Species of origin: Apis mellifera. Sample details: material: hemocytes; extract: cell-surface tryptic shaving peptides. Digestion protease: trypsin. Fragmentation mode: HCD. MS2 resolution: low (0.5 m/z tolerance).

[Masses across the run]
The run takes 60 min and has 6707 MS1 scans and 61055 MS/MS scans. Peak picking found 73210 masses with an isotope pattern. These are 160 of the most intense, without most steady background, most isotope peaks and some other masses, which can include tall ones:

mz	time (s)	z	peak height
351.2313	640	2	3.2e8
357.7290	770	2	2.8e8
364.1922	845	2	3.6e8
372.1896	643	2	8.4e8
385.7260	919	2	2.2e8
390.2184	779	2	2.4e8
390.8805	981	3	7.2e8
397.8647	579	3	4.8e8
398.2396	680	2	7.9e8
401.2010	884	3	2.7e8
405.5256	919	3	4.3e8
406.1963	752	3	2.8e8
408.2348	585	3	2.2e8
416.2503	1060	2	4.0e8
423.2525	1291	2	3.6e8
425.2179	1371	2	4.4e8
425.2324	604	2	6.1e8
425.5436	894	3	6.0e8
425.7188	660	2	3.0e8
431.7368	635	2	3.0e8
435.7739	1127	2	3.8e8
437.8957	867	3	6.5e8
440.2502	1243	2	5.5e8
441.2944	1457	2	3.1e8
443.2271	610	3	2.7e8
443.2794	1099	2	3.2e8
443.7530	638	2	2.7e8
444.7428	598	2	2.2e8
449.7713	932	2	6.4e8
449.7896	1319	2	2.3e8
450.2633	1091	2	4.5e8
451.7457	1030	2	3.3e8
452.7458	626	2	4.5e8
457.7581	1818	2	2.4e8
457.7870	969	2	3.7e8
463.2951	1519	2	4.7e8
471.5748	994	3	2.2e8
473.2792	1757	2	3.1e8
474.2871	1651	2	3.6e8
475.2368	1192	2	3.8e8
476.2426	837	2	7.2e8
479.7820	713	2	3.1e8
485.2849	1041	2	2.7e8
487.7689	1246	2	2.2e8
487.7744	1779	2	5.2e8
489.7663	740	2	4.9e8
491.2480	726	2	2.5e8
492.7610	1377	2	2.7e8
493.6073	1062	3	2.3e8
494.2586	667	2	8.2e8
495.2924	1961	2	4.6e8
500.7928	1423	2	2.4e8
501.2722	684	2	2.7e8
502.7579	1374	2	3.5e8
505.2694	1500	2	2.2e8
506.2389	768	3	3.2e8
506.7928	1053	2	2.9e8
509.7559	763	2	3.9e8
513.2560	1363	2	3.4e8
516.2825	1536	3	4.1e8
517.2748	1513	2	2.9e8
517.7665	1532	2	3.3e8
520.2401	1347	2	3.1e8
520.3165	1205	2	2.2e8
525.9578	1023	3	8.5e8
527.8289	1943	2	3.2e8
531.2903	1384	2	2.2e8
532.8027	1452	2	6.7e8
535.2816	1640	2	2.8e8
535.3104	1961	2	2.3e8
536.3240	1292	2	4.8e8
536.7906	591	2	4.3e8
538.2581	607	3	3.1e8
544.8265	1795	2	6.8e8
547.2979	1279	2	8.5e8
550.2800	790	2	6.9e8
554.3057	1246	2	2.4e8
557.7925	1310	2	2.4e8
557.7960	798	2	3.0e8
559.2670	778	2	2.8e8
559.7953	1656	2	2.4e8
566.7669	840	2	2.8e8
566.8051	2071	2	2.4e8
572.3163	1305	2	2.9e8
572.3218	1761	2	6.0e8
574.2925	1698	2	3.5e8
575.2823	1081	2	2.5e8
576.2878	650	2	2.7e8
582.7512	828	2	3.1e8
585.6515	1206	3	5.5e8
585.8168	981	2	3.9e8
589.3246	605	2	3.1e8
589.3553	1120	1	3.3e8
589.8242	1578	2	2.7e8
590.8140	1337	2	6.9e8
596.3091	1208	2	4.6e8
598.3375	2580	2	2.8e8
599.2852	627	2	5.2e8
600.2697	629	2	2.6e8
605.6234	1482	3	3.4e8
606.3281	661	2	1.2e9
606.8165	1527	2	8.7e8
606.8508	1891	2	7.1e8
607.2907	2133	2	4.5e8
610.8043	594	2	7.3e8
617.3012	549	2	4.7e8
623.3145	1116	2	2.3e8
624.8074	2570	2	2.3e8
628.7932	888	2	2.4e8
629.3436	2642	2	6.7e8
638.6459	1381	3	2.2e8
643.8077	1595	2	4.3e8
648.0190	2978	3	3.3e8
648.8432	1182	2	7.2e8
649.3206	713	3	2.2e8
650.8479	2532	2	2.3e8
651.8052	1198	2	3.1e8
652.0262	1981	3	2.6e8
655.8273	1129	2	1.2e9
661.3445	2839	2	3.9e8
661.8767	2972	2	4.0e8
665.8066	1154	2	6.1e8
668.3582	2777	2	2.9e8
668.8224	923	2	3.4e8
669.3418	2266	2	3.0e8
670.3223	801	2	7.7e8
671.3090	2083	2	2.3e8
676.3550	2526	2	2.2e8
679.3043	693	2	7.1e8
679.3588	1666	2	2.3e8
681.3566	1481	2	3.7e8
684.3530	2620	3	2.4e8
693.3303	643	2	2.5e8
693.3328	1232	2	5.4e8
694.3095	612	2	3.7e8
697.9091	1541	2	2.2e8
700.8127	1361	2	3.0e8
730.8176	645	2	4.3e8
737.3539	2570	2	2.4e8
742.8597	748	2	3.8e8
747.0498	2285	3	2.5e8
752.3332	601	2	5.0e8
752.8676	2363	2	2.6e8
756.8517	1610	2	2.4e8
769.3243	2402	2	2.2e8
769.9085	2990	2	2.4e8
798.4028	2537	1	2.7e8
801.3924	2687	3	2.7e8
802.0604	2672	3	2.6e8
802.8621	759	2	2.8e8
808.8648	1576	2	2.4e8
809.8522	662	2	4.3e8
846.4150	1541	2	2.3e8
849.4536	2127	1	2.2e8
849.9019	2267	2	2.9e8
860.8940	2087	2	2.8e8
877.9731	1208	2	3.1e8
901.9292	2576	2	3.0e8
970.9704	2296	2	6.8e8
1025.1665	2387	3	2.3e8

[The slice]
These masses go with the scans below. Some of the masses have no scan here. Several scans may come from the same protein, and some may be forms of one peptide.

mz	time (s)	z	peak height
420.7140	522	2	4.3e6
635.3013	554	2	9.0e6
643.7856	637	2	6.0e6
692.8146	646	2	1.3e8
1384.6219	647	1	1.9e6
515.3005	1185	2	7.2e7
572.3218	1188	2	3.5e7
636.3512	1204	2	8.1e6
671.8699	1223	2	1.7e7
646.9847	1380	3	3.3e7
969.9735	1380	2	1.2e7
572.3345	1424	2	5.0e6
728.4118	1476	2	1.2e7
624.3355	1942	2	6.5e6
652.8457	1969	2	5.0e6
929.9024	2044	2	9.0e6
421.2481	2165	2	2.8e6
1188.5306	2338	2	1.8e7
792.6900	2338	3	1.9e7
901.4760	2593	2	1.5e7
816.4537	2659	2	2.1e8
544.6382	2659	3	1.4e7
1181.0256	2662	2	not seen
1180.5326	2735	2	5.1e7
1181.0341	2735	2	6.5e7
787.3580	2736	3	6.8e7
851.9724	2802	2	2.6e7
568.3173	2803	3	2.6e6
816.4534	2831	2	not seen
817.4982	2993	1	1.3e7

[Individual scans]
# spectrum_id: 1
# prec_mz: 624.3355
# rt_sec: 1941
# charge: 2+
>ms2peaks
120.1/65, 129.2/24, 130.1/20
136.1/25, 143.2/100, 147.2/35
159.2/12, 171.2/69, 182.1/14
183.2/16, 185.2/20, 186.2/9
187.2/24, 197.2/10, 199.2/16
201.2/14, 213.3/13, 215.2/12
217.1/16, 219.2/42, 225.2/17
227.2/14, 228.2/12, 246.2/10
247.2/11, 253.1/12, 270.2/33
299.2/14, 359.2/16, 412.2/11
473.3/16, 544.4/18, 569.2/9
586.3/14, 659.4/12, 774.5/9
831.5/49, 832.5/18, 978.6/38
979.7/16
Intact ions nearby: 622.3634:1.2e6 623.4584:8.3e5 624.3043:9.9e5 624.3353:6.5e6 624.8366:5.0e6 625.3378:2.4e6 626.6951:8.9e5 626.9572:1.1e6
Assignments:
ion	m/z
a2	143.2
b2	171.2
immonium F	120.1
y8	831.5
y9	978.6
y1	147.2
b3	270.2
y1-H2O	129.2
y5	544.4
y8 isotope	832.5
y9 isotope	979.7
y3	359.2
y4	473.3
y6	659.4
y2	246.2
y7	774.5
Best candidate: GIVFGDDANLVK
P(correct): 99%
Protein: Heat shock protein 60A (409384, A0A7M7R753)

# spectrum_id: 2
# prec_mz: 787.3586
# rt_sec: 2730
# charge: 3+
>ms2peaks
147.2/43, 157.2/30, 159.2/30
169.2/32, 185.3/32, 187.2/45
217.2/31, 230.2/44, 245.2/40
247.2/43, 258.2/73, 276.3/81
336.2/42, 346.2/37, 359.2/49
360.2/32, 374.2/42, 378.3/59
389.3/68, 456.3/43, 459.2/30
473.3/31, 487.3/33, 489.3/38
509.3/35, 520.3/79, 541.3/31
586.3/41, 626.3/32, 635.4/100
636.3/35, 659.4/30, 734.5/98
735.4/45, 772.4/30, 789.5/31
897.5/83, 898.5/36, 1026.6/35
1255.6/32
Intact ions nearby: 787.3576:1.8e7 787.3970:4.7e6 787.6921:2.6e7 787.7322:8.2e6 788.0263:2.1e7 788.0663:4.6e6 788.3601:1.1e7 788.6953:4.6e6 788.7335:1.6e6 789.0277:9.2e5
Assignments:
ion	m/z
y5	635.4
y6	734.5
y7	897.5
y2	276.3
y4	520.3
y3	389.3
b4	359.2
y6 isotope	735.4
b2	187.2
y1	147.2
b5-NH3	456.3
b6	586.3
y7 isotope	898.5
y8	1026.6
y5 isotope	636.3
b7-NH3	626.3
y10	1255.6
b5	473.3
b8-NH3	789.5
a2	159.2
Best candidate: VSDGNLGYDALNDEYVDMIEK
P(correct): 99%
Protein: Heat shock protein 60A (409384, A0A7M7R753)

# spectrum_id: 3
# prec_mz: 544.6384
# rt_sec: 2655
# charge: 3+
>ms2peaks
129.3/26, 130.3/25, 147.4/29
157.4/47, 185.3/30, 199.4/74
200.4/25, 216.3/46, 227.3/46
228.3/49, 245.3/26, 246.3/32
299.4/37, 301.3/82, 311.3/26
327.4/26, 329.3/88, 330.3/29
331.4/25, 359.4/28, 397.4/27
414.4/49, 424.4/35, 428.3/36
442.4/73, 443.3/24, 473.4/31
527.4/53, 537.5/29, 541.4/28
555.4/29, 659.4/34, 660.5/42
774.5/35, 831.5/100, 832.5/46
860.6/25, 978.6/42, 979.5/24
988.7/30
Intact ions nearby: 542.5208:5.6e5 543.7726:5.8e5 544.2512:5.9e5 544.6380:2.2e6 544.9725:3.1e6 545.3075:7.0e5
Relative to scan 1, this peptide measures about 384.24 Da heavier. Recurring here: scan 1's y2, y3, y4, y6, y7, y8 and y9. Moved by the same mass: scan 1's b2 to 555.4 (b6 here).
Assignments:
ion	m/z
y8	831.5
a2	199.4
b5	442.4
y5-NH3 or a6	527.4
y2-H2O	228.3
b2	227.3
y8 isotope	832.5
y9	978.6
b5-H2O	424.4
y7	774.5
y6	659.4
y2	246.3
y4	473.4
b6-H2O	537.5
b6	555.4
y3	359.4
b3-NH3	311.3
y9 isotope	979.5
b5 isotope	443.3
Best candidate: ILTGGIVFGDDANLVK
P(correct): 99%
Protein: Heat shock protein 60A (409384, A0A7M7R753)

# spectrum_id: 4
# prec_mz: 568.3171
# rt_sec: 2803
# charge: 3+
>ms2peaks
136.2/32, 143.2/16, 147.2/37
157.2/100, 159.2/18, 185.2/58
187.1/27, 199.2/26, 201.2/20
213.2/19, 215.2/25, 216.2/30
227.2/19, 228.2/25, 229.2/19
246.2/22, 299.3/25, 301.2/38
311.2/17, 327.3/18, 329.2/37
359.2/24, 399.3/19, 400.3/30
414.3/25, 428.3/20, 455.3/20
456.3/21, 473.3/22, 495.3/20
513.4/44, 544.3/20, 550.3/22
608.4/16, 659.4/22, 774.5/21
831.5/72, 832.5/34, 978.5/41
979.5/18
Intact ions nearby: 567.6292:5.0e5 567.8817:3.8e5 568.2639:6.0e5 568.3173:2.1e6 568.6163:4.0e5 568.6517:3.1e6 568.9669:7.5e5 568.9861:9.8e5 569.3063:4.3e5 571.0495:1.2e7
Against scan 3, this peptide measures about 71.04 Da heavier. The peaks in common include scan 3's y2, y3, y4, y6, y7, y8 and y9. Moved by the same mass: scan 3's b5 to 513.4 (b6 here).
Assignments:
ion	m/z
a2	157.2
y8	831.5
b2	185.2
b6	513.4
y9	978.5
y1	147.2
y8 isotope	832.5
y2-H2O	228.2
y3	359.2
y4	473.3
y2	246.2
y6	659.4
y7	774.5
y4-H2O	455.3
y5	544.3
b6-H2O	495.3
b4	399.3
y9 isotope	979.5
b7-H2O	608.4
Best candidate: AILTGGIVFGDDANLVK
P(correct): 99%
Protein: Heat shock protein 60A (409384, A0A7M7R753)

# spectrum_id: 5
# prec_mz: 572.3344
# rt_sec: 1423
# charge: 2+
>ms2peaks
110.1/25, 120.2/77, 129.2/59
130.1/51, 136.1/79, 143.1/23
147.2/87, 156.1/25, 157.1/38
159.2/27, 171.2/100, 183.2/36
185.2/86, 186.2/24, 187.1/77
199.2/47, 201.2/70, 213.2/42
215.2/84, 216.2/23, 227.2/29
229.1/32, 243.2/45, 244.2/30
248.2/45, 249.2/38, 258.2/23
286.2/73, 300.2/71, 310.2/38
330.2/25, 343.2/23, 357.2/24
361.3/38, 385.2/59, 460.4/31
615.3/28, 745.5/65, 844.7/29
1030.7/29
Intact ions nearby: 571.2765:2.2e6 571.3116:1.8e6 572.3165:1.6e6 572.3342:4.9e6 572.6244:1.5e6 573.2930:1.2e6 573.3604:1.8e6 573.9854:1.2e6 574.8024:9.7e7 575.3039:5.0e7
Assignments:
ion	m/z
b2	171.2
y1	147.2
b3	300.2
y7	745.5
y1-H2O	129.2
y2	248.2
y3	361.3
y4	460.4
y10	1030.7
y8	844.7
a2	143.1
Best candidate: LGEVGEVVITK
P(correct): 99%
Protein: Heat shock protein 60A (409384, A0A7M7R753)

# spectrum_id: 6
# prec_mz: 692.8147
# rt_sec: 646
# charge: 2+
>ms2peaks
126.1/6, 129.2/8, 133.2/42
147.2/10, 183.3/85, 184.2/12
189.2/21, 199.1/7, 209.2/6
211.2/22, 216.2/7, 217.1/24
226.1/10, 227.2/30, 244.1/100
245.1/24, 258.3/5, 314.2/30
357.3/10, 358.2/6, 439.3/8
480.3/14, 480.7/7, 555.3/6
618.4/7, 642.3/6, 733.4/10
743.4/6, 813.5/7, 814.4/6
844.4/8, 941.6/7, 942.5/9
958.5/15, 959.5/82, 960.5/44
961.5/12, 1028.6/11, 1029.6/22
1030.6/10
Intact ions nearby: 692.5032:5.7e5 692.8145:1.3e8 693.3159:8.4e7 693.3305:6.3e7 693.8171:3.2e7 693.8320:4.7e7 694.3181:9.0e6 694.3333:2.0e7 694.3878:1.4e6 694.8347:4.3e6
Assignments:
ion	m/z
b2	244.1
b2-NH3	227.2
y9	1028.6
b3	357.3
y1	147.2
b2-H2O	226.1
y1-H2O	129.2
y3	439.3
a2	216.2
b8-H2O	813.5
y2-H2O	258.3
Best candidate: DQIANTTSDYEK
P(correct): 90%
Protein: Heat shock protein 60A (409384, A0A7M7R753)

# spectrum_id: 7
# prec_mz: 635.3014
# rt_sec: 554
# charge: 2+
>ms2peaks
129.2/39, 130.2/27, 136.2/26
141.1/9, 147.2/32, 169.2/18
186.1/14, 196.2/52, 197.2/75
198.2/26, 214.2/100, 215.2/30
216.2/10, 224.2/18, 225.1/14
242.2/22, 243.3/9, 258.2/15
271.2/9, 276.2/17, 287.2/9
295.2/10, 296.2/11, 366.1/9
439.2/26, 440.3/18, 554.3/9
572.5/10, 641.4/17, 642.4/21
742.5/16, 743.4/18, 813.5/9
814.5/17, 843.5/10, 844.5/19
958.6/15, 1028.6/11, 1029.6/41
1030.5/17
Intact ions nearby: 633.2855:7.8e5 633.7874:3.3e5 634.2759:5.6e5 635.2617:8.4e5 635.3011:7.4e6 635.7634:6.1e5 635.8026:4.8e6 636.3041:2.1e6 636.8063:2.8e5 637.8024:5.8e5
Compared with scan 6, this peptide measures about 115.03 Da lighter. Shared peaks include that scan's y1, y3 and y9. Shifted by that mass: scan 6's b3 to 242.2 (b2 here).
Assignments:
ion	m/z
a2	214.2
y1-H2O	129.2
y1	147.2
y3	439.2
immonium Y	136.2
b2	242.2
b2-H2O	224.2
y5	641.4
y2	276.2
b8-NH3	814.5
y6	742.5
y2-H2O	258.2
b3-NH3	296.2
y9	1028.6
b3-H2O	295.2
y7	843.5
y4	554.3
b8-H2O	813.5
Best candidate: QIANTTSDYEK
P(correct): 99%
Protein: Heat shock protein 60A (409384, A0A7M7R753)

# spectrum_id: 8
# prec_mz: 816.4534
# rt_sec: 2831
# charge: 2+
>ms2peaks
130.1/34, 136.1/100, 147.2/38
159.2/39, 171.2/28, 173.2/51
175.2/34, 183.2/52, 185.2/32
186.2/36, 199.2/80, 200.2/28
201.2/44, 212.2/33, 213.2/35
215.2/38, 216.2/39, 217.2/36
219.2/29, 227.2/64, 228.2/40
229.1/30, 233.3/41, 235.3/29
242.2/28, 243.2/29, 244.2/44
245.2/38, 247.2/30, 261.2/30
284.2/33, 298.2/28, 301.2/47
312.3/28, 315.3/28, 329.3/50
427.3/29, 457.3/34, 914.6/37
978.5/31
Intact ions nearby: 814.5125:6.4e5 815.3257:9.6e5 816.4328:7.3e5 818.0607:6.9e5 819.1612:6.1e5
Assignments:
ion	m/z
a2	199.2
b2	227.2
y1	147.2
y9	978.5
Best candidate: ILTGGIVFGDDANLVK
P(correct): 45%
Protein: Heat shock protein 60A (409384, A0A7M7R753), if the peptide is right

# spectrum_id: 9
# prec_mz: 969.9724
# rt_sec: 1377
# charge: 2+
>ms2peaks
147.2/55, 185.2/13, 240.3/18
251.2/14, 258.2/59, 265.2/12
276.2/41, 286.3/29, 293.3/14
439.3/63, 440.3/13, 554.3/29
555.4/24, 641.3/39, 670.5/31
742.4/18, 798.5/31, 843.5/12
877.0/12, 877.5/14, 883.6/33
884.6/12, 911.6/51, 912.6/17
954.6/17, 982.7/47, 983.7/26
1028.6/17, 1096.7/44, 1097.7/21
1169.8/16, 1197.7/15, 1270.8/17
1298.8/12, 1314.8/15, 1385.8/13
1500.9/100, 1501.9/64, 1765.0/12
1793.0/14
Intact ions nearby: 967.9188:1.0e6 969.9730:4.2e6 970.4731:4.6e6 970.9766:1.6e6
Relative to scan 6, the neutral mass is about 554.32 Da heavier. Shared peaks include that scan's y1, y3 and y9. Shifted by that mass: that scan's b2 to 798.5 (b7 here), b3 to 911.6 (b8 here).
Assignments:
ion	m/z
b14	1500.9
b14 isotope	1501.9
y3	439.3
a3	258.2
y1	147.2
b8	911.6
b9	982.7
b10	1096.7
y2	276.2
y5	641.3
a8	883.6
b6	670.5
b7	798.5
b3	286.3
y4	554.3
b9 isotope	983.7
b5	555.4
b10 isotope	1097.7
y6	742.4
b8 isotope	912.6
a12	1270.8
a9	954.6
y9	1028.6
a11	1169.8
b11	1197.7
b16	1793.0
y3 isotope	440.3
b13	1385.8
a16	1765.0
b12	1298.8
y15^2	877.0
y7	843.5
Best candidate: ADVIRDQIANTTSDYEK
P(correct): 99%
Protein: Heat shock protein 60A (409384, A0A7M7R753)

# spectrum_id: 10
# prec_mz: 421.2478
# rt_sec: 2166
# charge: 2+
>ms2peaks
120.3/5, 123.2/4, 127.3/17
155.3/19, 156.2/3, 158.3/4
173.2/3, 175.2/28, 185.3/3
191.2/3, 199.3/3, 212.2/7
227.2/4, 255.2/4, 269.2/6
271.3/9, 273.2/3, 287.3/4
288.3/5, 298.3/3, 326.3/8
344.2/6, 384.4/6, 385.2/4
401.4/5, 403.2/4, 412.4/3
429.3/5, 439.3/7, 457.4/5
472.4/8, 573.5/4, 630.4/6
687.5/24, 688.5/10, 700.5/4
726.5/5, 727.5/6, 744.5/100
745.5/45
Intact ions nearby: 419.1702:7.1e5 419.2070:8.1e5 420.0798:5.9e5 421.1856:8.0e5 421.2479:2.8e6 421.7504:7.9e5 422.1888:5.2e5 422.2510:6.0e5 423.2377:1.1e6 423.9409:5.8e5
Assignments:
ion	m/z
y8	744.5
y8 isotope	745.5
y1	175.2
y7	687.5
b2	155.3
a2	127.3
y7 isotope	688.5
y2-NH3	271.3
y4	472.4
b3	212.2
b4	269.2
y6	630.4
y8-NH3	727.5
y3-NH3	384.4
y2	288.3
y3	401.4
y8-H2O	726.5
y5^2	287.3
y1-NH3	158.3
y5	573.5
precursor-H2O^2	412.4
Best candidate: PGGGTALLR
P(correct): 99%
Protein: Heat shock protein 60A (409384, A0A7M7R753)

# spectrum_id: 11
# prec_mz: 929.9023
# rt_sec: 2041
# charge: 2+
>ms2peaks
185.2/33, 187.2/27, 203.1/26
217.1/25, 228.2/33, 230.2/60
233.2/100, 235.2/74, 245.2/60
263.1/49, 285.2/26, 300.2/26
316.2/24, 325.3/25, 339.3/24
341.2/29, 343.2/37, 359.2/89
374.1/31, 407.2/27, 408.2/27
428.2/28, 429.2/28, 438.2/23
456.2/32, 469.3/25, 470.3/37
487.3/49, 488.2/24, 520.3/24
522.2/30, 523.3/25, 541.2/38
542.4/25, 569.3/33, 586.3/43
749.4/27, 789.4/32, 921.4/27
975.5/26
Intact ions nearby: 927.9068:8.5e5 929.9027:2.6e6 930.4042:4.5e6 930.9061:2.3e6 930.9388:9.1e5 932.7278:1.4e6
Against scan 2, this peptide measures about 501.26 Da lighter. Recurring here: scan 2's b2, b4 and b6. Shifted by that mass: that scan's y6 to 233.2 (y2 here).
Assignments:
ion	m/z
y2	233.2
b4	359.2
b6	586.3
b6-NH3	569.3
b5-NH3	456.2
b8-NH3	789.4
b4-H2O	341.2
b2	187.2
b10-NH3	975.5
Best candidate: VSDGNLGYDALNDEYVD
P(correct): 90%
Protein: Heat shock protein 60A (409384, A0A7M7R753)

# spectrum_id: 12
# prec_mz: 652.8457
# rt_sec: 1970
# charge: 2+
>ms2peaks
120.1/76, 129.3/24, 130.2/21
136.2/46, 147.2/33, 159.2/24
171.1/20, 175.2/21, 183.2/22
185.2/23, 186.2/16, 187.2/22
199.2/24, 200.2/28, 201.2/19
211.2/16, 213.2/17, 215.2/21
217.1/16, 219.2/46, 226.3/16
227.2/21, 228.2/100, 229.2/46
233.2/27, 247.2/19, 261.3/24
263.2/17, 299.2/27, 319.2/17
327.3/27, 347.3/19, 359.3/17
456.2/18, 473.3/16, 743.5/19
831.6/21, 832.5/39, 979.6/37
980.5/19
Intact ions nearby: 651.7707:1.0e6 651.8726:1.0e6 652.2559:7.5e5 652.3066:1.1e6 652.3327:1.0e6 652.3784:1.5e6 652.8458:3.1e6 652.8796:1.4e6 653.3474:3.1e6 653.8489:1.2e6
Compared with scan 1, the neutral mass is about 57.02 Da heavier. Shared peaks include that scan's y1, y3, y4 and y8. Moved by the same mass: that scan's b2 to 228.2 (b3 here), b3 to 327.3 (b4 here).
Assignments:
ion	m/z
b3	228.2
immonium F	120.1
b9	832.5
y1	147.2
a3	200.2
a4	299.2
b4	327.3
y8	831.6
b8-H2O	743.5
b5-H2O or y4-NH3	456.2
y3	359.3
y4	473.3
Best candidate: GGIVFGDDANLVK
P(correct): 99%
Protein: Heat shock protein 60A (409384, A0A7M7R753)

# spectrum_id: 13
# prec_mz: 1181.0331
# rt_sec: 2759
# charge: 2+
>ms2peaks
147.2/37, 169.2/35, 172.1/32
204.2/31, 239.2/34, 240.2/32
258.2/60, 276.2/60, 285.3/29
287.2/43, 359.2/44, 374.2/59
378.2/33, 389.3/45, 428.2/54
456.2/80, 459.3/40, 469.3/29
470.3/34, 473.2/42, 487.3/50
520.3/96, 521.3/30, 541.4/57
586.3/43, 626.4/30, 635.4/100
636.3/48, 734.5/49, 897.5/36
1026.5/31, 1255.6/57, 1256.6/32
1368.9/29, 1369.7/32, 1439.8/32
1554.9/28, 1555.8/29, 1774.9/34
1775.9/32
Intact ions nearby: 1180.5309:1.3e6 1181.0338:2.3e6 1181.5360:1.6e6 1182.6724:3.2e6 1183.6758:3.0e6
Assignments:
ion	m/z
y5	635.4
y4	520.3
b5-NH3	456.2
y2-H2O	258.2
y2	276.2
y10	1255.6
y6	734.5
y5 isotope	636.3
y3	389.3
b4	359.2
b6	586.3
b5	473.2
y1	147.2
y7	897.5
b2-H2O	169.2
y15	1774.9
y10 isotope	1256.6
y12	1439.8
y15 isotope	1775.9
y8	1026.5
y4 isotope	521.3
b7-NH3	626.4
y13 isotope	1555.8
y11	1368.9
y13	1554.9
Best candidate: VSDGNLGYDALNDEYVDMIEK isolated at M+1
P(correct): 99%
Protein: Heat shock protein 60A (409384, A0A7M7R753)

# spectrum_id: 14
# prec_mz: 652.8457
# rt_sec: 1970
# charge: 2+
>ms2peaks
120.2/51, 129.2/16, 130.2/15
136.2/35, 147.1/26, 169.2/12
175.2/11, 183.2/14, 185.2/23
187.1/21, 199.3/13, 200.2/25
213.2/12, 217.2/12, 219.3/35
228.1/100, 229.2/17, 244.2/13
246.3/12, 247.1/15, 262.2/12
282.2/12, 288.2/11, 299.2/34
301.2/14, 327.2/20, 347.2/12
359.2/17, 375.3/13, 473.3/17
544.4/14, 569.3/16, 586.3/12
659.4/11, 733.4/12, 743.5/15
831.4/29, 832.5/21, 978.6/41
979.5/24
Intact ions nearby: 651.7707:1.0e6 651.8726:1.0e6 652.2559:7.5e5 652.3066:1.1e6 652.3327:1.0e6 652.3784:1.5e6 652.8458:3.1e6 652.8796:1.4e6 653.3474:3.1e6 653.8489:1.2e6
Same precursor as scan 12 and at about the same time. Shared peaks include that scan's b3, b4, y1, y3, y4 and y8.
Assignments:
ion	m/z
b3	228.1
immonium F	120.2
y9	978.6
a4	299.2
y8	831.4
y1	147.1
a3	200.2
y9 isotope	979.5
b4	327.2
y4	473.3
y3	359.2
y1-H2O	129.2
y5	544.4
a8	733.4
y2	246.3
y6	659.4
Best candidate: GGIVFGDDANLVK
P(correct): 99%
Protein: Heat shock protein 60A (409384, A0A7M7R753)

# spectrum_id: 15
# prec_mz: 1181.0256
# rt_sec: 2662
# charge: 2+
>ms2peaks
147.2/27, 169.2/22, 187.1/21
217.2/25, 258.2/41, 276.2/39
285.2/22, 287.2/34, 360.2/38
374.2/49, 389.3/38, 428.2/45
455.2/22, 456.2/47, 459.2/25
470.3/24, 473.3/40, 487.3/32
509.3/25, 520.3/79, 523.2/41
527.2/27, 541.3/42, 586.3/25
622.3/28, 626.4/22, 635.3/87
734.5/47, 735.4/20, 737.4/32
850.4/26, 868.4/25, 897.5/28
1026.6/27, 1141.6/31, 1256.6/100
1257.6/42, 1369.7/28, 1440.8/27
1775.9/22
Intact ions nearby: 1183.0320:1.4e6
Relative to scan 2, the neutral mass is about 0.98 Da heavier. Shared peaks include that scan's y1, y2, y3, y4, y5, y6, y7 and y8.
Assignments:
ion	m/z
y10	1256.6
y5	635.3
y4	520.3
b5-NH3	456.2
y6	734.5
y10 isotope	1257.6
y2-H2O	258.2
b5	473.3
y2	276.2
y3	389.3
y9	1141.6
y7	897.5
y11	1369.7
y1	147.2
y12	1440.8
y8	1026.6
b6	586.3
b2-H2O	169.2
b5-H2O	455.2
y15	1775.9
b7-NH3	626.4
b2	187.1
y6 isotope	735.4
Best candidate: VSDGNLGYDALN[+0.9840]DEYVDMIEK
P(correct): 98%
Protein: Heat shock protein 60A (409384, A0A7M7R753)

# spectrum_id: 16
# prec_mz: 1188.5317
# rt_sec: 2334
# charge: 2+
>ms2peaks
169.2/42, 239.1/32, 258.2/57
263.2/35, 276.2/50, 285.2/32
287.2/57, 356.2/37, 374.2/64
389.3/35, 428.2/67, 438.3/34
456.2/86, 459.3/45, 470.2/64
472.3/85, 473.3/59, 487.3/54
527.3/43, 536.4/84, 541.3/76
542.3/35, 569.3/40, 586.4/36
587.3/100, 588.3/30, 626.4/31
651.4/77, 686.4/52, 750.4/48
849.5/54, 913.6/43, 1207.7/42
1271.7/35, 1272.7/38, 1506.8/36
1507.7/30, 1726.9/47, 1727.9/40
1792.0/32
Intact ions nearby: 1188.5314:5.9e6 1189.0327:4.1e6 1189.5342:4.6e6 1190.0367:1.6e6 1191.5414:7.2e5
Relative to scan 2, this peptide measures about 15.99 Da heavier. Recurring here: that scan's b6, y2 and y3. Moved by the same mass: that scan's y4 to 536.4, y5 to 651.4, y6 to 750.4, y7 to 913.6, y10 to 1271.7.
Assignments:
ion	m/z
b5-NH3	456.2
y4	536.4
y5	651.4
y2	276.2
y6	750.4
y7	913.6
b2-H2O	169.2
b6-NH3	569.3
b6	586.4
y10	1271.7
y3	389.3
b7-NH3	626.4
Best candidate: VSDGNLGYDALNDEYVDM[+15.9949]IEK
P(correct): 90%
Protein: Heat shock protein 60A (409384, A0A7M7R753)

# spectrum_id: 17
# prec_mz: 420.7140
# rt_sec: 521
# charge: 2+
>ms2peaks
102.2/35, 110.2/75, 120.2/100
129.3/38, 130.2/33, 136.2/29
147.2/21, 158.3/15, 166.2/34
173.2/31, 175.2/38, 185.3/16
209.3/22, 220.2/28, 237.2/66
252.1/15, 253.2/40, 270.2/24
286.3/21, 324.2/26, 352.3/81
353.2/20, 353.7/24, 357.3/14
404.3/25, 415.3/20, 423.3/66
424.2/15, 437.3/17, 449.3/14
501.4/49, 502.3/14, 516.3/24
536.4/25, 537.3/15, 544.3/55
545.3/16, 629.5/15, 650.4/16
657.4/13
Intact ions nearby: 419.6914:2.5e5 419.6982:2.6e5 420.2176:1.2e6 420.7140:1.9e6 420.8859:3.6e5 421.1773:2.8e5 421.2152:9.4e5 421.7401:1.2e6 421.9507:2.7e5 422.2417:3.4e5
Assignments:
ion	m/z
y1	120.2
b3	352.3
immonium H	110.2
b2	237.2
b4	423.3
a3	324.2
b5	536.4
a2	209.3
b3 isotope	353.2
b6	650.4
b4 isotope	424.2
Best candidate: VHDALNAT
P(correct): 99%
Protein: Heat shock protein 60A (409384, A0A7M7R753)

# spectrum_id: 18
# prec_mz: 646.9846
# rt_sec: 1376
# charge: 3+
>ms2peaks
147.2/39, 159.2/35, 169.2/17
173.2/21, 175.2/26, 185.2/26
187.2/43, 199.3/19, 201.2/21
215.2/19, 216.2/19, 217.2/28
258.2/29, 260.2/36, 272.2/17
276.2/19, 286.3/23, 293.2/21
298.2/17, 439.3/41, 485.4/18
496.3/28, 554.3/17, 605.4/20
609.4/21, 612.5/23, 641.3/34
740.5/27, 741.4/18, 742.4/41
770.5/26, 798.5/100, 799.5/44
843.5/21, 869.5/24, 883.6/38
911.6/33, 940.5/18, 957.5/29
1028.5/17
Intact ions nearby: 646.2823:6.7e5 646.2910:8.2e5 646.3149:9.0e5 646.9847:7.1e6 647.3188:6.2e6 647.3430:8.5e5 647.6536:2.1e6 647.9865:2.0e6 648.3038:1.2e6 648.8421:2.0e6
The same neutral mass as scan 9, at another charge and at about the same time. The peaks in common include scan 9's b8, y1, y2, y3, y4, y6, y7 and y9.
Assignments:
ion	m/z
b7	798.5
b7 isotope	799.5
b2	187.2
y3	439.3
y6	742.4
y1	147.2
a2	159.2
b8	911.6
a3 or y2-H2O	258.2
y8	957.5
a7	770.5
b3	286.3
y7	843.5
y2	276.2
y8-NH3	940.5
b2-H2O	169.2
y9	1028.5
y4	554.3
Best candidate: ADVIRDQIANTTSDYEK
P(correct): 99%
Protein: Heat shock protein 60A (409384, A0A7M7R753)

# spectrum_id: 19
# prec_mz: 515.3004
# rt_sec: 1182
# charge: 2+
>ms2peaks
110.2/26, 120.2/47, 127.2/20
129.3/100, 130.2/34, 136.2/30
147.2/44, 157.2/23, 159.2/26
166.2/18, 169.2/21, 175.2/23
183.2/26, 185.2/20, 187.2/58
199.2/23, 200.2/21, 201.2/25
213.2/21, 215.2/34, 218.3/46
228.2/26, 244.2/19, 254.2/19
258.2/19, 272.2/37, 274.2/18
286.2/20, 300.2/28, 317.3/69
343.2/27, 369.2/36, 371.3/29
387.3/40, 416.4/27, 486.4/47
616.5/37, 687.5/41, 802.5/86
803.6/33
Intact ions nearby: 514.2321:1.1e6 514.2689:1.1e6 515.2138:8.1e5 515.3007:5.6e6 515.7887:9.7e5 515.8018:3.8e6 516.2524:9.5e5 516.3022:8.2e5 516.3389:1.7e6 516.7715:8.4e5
Assignments:
ion	m/z
b2 or y1-H2O	129.3
y8	802.5
y3	317.3
y2	218.3
y1	147.2
y7	687.5
y6	616.5
y8 isotope	803.6
y3-NH3	300.2
y4	416.4
b4	343.2
b3	228.2
y2-NH3	201.2
Best candidate: AGVDASLVVAK
P(correct): 99%
Protein: Heat shock protein 60A (409384, A0A7M7R753)

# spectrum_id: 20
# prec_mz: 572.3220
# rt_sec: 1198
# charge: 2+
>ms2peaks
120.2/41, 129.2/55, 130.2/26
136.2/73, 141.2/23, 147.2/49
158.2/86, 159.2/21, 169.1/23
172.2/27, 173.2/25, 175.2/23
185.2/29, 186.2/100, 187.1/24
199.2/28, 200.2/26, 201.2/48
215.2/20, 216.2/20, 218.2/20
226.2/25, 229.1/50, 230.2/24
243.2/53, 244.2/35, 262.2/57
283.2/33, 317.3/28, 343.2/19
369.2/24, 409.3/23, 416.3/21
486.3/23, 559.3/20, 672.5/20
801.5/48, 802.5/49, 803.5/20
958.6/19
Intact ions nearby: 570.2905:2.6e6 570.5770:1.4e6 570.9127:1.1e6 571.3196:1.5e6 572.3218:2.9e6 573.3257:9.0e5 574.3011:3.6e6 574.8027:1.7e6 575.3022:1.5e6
Relative to scan 19, the neutral mass is about 114.04 Da heavier. Shared peaks include that scan's y1, y2, y3, y4 and y8.
Assignments:
ion	m/z
b2	186.2
a2	158.2
y1-H2O	129.2
b3	243.2
y1	147.2
y8	802.5
y2-NH3	201.2
y3	317.3
b3-NH3	226.2
b2-NH3	169.1
y4	416.3
a3	215.2
y8 isotope	803.5
y2	218.2
y10	958.6
Best candidate: NAGVDASLVVAK
P(correct): 99%
Protein: Heat shock protein 60A (409384, A0A7M7R753)

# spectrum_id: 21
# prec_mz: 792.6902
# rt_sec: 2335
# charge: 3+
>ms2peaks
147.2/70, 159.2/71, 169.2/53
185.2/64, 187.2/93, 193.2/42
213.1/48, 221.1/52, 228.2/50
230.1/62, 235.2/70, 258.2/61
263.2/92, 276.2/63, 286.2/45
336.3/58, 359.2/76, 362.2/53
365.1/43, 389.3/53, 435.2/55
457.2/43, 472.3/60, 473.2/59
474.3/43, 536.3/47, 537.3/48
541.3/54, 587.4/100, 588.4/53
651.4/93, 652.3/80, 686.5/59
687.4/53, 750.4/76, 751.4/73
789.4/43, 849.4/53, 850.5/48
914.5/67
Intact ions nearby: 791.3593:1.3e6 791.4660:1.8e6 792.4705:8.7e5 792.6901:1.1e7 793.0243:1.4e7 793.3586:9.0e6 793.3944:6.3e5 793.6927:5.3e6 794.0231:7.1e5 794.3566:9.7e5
Same neutral mass as scan 16, at another charge and at about the same time. The peaks in common include that scan's y2, y3, y4, y5 and y6.
Assignments:
ion	m/z
b2	187.2
y5	651.4
y6	750.4
b4	359.2
a2	159.2
y1	147.2
y2	276.2
y3	389.3
y4	536.3
Best candidate: VSDGNLGYDALNDEYVDM[+15.9949]IEK
P(correct): 99%
Protein: Heat shock protein 60A (409384, A0A7M7R753)

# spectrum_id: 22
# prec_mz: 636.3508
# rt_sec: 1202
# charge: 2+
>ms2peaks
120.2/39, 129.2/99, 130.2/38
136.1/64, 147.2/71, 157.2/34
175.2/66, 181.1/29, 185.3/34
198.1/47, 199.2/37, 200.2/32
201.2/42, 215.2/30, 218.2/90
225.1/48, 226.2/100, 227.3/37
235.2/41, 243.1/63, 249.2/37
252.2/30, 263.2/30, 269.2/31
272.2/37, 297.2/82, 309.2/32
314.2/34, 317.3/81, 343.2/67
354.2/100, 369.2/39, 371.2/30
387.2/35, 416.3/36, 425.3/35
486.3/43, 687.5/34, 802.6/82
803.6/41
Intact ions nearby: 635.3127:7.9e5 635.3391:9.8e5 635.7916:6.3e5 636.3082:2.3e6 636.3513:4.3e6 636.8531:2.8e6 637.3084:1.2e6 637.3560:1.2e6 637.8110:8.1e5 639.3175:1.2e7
Against scan 20, the neutral mass is about 128.06 Da heavier. Recurring here: that scan's y1, y2, y3, y4 and y8. Shifted by that mass: scan 20's b2 to 314.2 (b3 here), b3 to 371.2 (b4 here).
Assignments:
ion	m/z
b2-NH3	226.2
b4-NH3	354.2
y1-H2O	129.2
y2	218.2
y8	802.6
b3-NH3	297.2
y3	317.3
y1	147.2
b2	243.1
b2-H2O	225.1
y8 isotope	803.6
y4	416.3
b3	314.2
y7	687.5
a2	215.2
b4	371.2
Best candidate: QNAGVDASLVVAK
P(correct): 99%
Protein: Heat shock protein 60A (409384, A0A7M7R753)

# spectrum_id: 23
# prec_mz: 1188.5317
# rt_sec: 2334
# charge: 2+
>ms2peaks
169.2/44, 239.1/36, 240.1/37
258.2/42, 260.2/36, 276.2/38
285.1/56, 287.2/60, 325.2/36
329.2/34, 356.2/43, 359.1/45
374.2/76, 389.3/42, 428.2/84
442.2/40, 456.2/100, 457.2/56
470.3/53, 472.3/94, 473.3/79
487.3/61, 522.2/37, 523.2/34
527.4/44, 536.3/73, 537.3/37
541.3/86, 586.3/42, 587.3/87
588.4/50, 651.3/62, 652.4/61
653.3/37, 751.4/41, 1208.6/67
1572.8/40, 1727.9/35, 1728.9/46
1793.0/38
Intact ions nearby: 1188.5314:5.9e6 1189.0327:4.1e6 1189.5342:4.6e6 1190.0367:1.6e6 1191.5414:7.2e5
Same precursor as scan 16 and at about the same time. Recurring here: scan 16's b6, y2, y3, y4 and y5.
Assignments:
ion	m/z
b5-NH3	456.2
y4	536.3
y5	651.3
b4	359.1
b2-H2O	169.2
y3	389.3
b6	586.3
y2	276.2
Best candidate: VSDGNLGYDALNDEYVDM[+15.9949]IEK
P(correct): 90%
Protein: Heat shock protein 60A (409384, A0A7M7R753)

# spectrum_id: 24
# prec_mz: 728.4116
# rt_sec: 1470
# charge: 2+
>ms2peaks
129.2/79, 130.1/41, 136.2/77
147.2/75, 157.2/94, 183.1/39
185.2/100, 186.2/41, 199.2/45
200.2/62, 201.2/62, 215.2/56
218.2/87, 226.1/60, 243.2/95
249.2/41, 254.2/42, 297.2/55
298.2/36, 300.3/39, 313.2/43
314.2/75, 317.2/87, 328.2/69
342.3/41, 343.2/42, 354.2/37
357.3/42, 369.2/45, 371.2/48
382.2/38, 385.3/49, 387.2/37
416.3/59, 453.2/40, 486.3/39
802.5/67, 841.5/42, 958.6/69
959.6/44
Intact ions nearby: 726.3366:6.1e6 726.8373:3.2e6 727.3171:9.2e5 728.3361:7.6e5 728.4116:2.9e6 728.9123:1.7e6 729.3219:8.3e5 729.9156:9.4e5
Relative to scan 22, this peptide measures about 184.12 Da heavier. Recurring here: that scan's y1, y2, y3, y4 and y8.
Assignments:
ion	m/z
b2	185.2
a2	157.2
y2	218.2
y3	317.2
y1-H2O	129.2
y1	147.2
y10	958.6
y8	802.5
y2-H2O	200.2
y4	416.3
y10 isotope	959.6
b3	313.2
Best candidate: IAQNAGVDASLVVAK
P(correct): 99%
Protein: Heat shock protein 60A (409384, A0A7M7R753)

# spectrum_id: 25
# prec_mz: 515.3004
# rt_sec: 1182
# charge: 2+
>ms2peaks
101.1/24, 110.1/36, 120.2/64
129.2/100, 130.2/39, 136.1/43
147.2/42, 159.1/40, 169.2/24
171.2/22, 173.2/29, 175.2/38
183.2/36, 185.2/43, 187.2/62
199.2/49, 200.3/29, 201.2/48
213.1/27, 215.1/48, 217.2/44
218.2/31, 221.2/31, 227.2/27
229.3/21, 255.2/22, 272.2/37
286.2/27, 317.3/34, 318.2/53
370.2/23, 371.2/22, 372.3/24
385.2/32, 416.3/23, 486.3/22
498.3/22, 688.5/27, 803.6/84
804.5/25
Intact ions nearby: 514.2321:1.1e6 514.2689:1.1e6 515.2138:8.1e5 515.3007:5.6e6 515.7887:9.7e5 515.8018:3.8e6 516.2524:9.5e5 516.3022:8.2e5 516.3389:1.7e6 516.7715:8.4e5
The same precursor as scan 19 and at about the same time. The peaks in common include scan 19's y1, y3 and y4.
Assignments:
ion	m/z
b2	129.2
y1	147.2
y3	317.3
a2	101.1
y4	416.3
Best candidate: AGVDASLVVAK
P(correct): 99%
Protein: Heat shock protein 60A (409384, A0A7M7R753)

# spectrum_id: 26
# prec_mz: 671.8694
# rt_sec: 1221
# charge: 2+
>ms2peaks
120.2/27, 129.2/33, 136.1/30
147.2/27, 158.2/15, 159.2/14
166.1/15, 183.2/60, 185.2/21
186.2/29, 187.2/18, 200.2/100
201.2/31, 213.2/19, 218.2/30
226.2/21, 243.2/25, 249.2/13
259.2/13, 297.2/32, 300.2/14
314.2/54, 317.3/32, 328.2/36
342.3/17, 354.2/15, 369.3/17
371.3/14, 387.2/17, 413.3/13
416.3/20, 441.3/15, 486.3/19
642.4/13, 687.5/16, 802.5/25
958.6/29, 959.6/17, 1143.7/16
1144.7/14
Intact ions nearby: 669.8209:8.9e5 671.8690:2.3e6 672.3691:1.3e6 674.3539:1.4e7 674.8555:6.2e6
Relative to scan 22, this peptide measures about 71.04 Da heavier. Shared peaks include scan 22's y1, y2, y3, y4, y7 and y8. Moved by the same mass: that scan's b2 to 314.2 (b3 here).
Assignments:
ion	m/z
b2	200.2
b2-NH3	183.2
b3	314.2
y1-H2O	129.2
b3-NH3	297.2
y3	317.3
y2	218.2
y10	958.6
y1	147.2
y8	802.5
y4	416.3
y10 isotope	959.6
y7	687.5
y12	1143.7
y3-NH3	300.2
y12 isotope	1144.7
Best candidate: AQNAGVDASLVVAK
P(correct): 99%
Protein: Heat shock protein 60A (409384, A0A7M7R753)

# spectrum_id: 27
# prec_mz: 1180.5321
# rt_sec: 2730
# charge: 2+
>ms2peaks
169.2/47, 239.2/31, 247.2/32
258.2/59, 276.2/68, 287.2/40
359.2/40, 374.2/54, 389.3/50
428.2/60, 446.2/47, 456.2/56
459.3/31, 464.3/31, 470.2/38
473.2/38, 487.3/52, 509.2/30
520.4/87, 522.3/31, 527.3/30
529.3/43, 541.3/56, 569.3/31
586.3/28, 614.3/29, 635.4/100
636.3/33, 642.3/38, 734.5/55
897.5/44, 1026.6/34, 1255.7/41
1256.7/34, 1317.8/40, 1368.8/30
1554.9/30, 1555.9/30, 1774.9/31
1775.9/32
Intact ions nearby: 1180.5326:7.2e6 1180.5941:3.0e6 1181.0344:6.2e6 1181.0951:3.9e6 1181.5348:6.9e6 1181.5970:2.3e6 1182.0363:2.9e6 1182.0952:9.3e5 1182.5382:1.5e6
The same neutral mass as scan 2, in a different charge state and at about the same time. The peaks in common include scan 2's y2, y3, y4, y5, y6, y7, y8 and y10.
Assignments:
ion	m/z
y5	635.4
y4	520.4
y2	276.2
b5-NH3	456.2
y6	734.5
y3	389.3
b2-H2O	169.2
y7	897.5
y10	1255.7
b4	359.2
b5	473.2
y10 isotope	1256.7
y8	1026.6
y5 isotope	636.3
y15 isotope	1775.9
y15	1774.9
b6-NH3	569.3
y13	1554.9
y11	1368.8
y13 isotope	1555.9
b6	586.3
Best candidate: VSDGNLGYDALNDEYVDMIEK
P(correct): 99%
Protein: Heat shock protein 60A (409384, A0A7M7R753)

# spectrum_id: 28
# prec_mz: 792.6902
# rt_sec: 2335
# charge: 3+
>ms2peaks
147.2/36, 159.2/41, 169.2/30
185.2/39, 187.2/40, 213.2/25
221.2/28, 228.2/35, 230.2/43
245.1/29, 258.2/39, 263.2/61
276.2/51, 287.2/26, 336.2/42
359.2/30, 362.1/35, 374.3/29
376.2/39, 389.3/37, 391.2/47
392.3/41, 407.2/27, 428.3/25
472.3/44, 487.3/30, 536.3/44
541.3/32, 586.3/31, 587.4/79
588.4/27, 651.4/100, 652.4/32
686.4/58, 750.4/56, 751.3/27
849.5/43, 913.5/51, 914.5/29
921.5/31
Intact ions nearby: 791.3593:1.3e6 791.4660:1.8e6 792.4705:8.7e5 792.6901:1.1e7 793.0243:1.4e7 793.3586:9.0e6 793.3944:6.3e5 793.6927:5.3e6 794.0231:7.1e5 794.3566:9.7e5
The same precursor as scan 21 and at about the same time. Shared peaks include that scan's b2, b4, y1, y2, y3, y4, y5 and y6.
Assignments:
ion	m/z
y5	651.4
y6	750.4
y2	276.2
y7	913.5
y4	536.3
a2	159.2
b2	187.2
y3	389.3
y1	147.2
y5 isotope	652.4
b9	921.5
b6	586.3
b4	359.2
b2-H2O	169.2
y7 isotope	914.5
y6 isotope	751.3
Best candidate: VSDGNLGYDALNDEYVDM[+15.9949]IEK
P(correct): 99%
Protein: Heat shock protein 60A (409384, A0A7M7R753)

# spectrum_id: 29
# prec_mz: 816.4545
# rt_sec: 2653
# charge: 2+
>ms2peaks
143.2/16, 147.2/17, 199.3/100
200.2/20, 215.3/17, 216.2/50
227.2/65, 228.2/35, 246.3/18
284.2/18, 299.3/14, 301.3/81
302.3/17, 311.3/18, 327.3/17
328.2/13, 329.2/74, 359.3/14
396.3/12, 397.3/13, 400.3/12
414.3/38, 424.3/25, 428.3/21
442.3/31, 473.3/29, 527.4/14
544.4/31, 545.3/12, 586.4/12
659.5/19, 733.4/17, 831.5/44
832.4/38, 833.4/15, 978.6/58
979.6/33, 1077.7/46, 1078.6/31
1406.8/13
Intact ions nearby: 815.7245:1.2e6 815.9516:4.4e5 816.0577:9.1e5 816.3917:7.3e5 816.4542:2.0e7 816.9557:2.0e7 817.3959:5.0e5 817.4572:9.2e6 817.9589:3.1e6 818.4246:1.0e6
The same neutral mass as scan 3, in a different charge state and at about the same time. Shared peaks include scan 3's b2, b5, y2, y3, y4, y6, y8 and y9.
Assignments:
ion	m/z
a2	199.3
b2	227.2
y9	978.6
y10	1077.7
y8	831.5
y9 isotope	979.6
b5	442.3
y10 isotope	1078.6
y5	544.4
y4	473.3
b5-H2O	424.3
y6	659.5
y2	246.3
b3-NH3	311.3
y1	147.2
a6 or y5-NH3	527.4
y3	359.3
y5 isotope	545.3
Best candidate: ILTGGIVFGDDANLVK
P(correct): 99%
Protein: Heat shock protein 60A (409384, A0A7M7R753)

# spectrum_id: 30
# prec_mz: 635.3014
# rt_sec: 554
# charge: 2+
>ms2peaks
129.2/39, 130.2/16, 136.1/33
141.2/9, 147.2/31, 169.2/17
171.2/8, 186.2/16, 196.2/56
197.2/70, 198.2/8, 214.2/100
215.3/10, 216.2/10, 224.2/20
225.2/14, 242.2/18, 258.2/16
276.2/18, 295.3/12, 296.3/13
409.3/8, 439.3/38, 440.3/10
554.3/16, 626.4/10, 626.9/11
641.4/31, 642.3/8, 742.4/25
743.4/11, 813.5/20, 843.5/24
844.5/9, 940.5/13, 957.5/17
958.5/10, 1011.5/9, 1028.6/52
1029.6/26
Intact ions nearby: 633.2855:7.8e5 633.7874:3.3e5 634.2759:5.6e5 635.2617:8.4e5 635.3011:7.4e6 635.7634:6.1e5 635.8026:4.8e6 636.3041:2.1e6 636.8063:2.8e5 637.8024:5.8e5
Same precursor as scan 7 and at about the same time. Shared peaks include that scan's y1, y2, y3, y4, y5, y6, y7 and y9.
Assignments:
ion	m/z
a2	214.2
y9	1028.6
y1-H2O	129.2
y3	439.3
immonium Y	136.1
y1	147.2
y5	641.4
y9 isotope	1029.6
y6	742.4
y7	843.5
b2-H2O	224.2
b8-H2O	813.5
b2	242.2
y2	276.2
y8	957.5
y4	554.3
y2-H2O	258.2
y8-NH3	940.5
b3-NH3	296.3
b3-H2O	295.3
y6 isotope	743.4
y8 isotope	958.5
y3 isotope	440.3
precursor-H2O^2	626.4
y7 isotope	844.5
y9-NH3	1011.5
b4-H2O	409.3
y5 isotope	642.3
Best candidate: QIANTTSDYEK
P(correct): 99%
Protein: Heat shock protein 60A (409384, A0A7M7R753)

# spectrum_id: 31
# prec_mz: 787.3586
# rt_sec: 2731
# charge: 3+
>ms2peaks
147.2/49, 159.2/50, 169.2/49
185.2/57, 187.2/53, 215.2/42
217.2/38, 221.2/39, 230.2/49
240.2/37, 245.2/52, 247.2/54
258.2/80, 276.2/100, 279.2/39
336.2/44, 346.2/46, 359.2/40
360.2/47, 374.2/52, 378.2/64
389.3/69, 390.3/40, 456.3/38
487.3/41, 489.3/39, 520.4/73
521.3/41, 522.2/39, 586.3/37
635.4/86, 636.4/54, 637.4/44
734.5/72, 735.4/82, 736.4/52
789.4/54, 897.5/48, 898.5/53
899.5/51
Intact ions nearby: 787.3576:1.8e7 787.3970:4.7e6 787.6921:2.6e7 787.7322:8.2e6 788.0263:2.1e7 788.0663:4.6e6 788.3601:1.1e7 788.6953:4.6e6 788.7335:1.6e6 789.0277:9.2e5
Same precursor as scan 2 and at about the same time. Recurring here: that scan's b6, y1, y2, y3, y4, y5, y6 and y7.
Assignments:
ion	m/z
y2	276.2
y5	635.4
y4	520.4
y6	734.5
y3	389.3
b2	187.2
a2	159.2
y1	147.2
y7	897.5
b4	359.2
b6	586.3
Best candidate: VSDGNLGYDALNDEYVDMIEK
P(correct): 99%
Protein: Heat shock protein 60A (409384, A0A7M7R753)

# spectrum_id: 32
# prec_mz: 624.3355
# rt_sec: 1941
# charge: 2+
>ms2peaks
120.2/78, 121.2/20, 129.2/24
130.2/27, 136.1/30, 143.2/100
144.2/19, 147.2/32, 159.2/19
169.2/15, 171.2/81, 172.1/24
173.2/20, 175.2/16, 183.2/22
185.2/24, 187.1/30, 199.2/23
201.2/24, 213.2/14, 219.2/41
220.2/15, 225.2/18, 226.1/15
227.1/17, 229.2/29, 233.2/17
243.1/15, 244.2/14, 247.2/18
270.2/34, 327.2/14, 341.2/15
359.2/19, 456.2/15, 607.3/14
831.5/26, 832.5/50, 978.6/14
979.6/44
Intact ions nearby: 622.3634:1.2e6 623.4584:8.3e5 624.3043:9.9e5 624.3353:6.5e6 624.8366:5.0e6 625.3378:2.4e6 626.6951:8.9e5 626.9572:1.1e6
The same precursor as scan 1 and at about the same time. Shared peaks include scan 1's b2, b3, y1, y3, y8 and y9.
Assignments:
ion	m/z
a2	143.2
b2	171.2
immonium F	120.2
b3	270.2
y1	147.2
y2-NH3	229.2
y1-NH3	130.2
y8	831.5
y1-H2O	129.2
y3	359.2
b5-H2O	456.2
y9	978.6
Best candidate: GIVFGDDANLVK
P(correct): 80%
Protein: Heat shock protein 60A (409384, A0A7M7R753), if the peptide is right

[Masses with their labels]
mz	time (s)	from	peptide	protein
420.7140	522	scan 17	VHDALNAT	Heat shock protein 60A (A0A7M7R753)
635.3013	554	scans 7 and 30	QIANTTSDYEK	Heat shock protein 60A (A0A7M7R753)
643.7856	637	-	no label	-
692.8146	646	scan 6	DQIANTTSDYEK	Heat shock protein 60A (A0A7M7R753)
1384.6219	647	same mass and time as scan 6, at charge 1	DQIANTTSDYEK	Heat shock protein 60A (A0A7M7R753)
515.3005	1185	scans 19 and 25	AGVDASLVVAK	Heat shock protein 60A (A0A7M7R753)
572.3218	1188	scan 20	NAGVDASLVVAK	Heat shock protein 60A (A0A7M7R753)
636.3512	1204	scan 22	QNAGVDASLVVAK	Heat shock protein 60A (A0A7M7R753)
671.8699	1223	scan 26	AQNAGVDASLVVAK	Heat shock protein 60A (A0A7M7R753)
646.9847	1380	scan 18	ADVIRDQIANTTSDYEK	Heat shock protein 60A (A0A7M7R753)
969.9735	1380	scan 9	ADVIRDQIANTTSDYEK	Heat shock protein 60A (A0A7M7R753)
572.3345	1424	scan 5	LGEVGEVVITK	Heat shock protein 60A (A0A7M7R753)
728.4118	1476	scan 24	IAQNAGVDASLVVAK	Heat shock protein 60A (A0A7M7R753)
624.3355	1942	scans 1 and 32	GIVFGDDANLVK	Heat shock protein 60A (A0A7M7R753)
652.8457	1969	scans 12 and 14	GGIVFGDDANLVK	Heat shock protein 60A (A0A7M7R753)
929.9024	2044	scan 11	VSDGNLGYDALNDEYVD	Heat shock protein 60A (A0A7M7R753)
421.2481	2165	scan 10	PGGGTALLR	Heat shock protein 60A (A0A7M7R753)
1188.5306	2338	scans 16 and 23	VSDGNLGYDALNDEYVDM[+15.9949]IEK	Heat shock protein 60A (A0A7M7R753)
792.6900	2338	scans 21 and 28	VSDGNLGYDALNDEYVDM[+15.9949]IEK	Heat shock protein 60A (A0A7M7R753)
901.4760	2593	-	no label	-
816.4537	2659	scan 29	ILTGGIVFGDDANLVK	Heat shock protein 60A (A0A7M7R753)
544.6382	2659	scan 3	ILTGGIVFGDDANLVK	Heat shock protein 60A (A0A7M7R753)
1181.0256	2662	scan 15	VSDGNLGYDALN[+0.9840]DEYVDMIEK	Heat shock protein 60A (A0A7M7R753)
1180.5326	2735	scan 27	VSDGNLGYDALNDEYVDMIEK	Heat shock protein 60A (A0A7M7R753)
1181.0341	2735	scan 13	VSDGNLGYDALNDEYVDMIEK isolated at M+1	Heat shock protein 60A (A0A7M7R753)
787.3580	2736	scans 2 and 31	VSDGNLGYDALNDEYVDMIEK	Heat shock protein 60A (A0A7M7R753)
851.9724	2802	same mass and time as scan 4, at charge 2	AILTGGIVFGDDANLVK	Heat shock protein 60A (A0A7M7R753)
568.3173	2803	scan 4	AILTGGIVFGDDANLVK	Heat shock protein 60A (A0A7M7R753)
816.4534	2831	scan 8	ILTGGIVFGDDANLVK (only a guess)	Heat shock protein 60A (A0A7M7R753), if the peptide is right
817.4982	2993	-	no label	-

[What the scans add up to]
- Scans 1, 2, 3, 4, 5, 6, 7, 9, 10, 11, 12, 13, 14, 15, 16, 17, 18, 19, 20, 21, 22, 23, 24, 25, 26, 27, 28, 29, 30 and 31: 17 peptides of Heat shock protein 60A (409384, A0A7M7R753). These scans cover residues 312-328, 337-347, 366-382, 416-423, 433-441 and 474-509 of its 570 residues. Scans 8 and 32 may belong here too.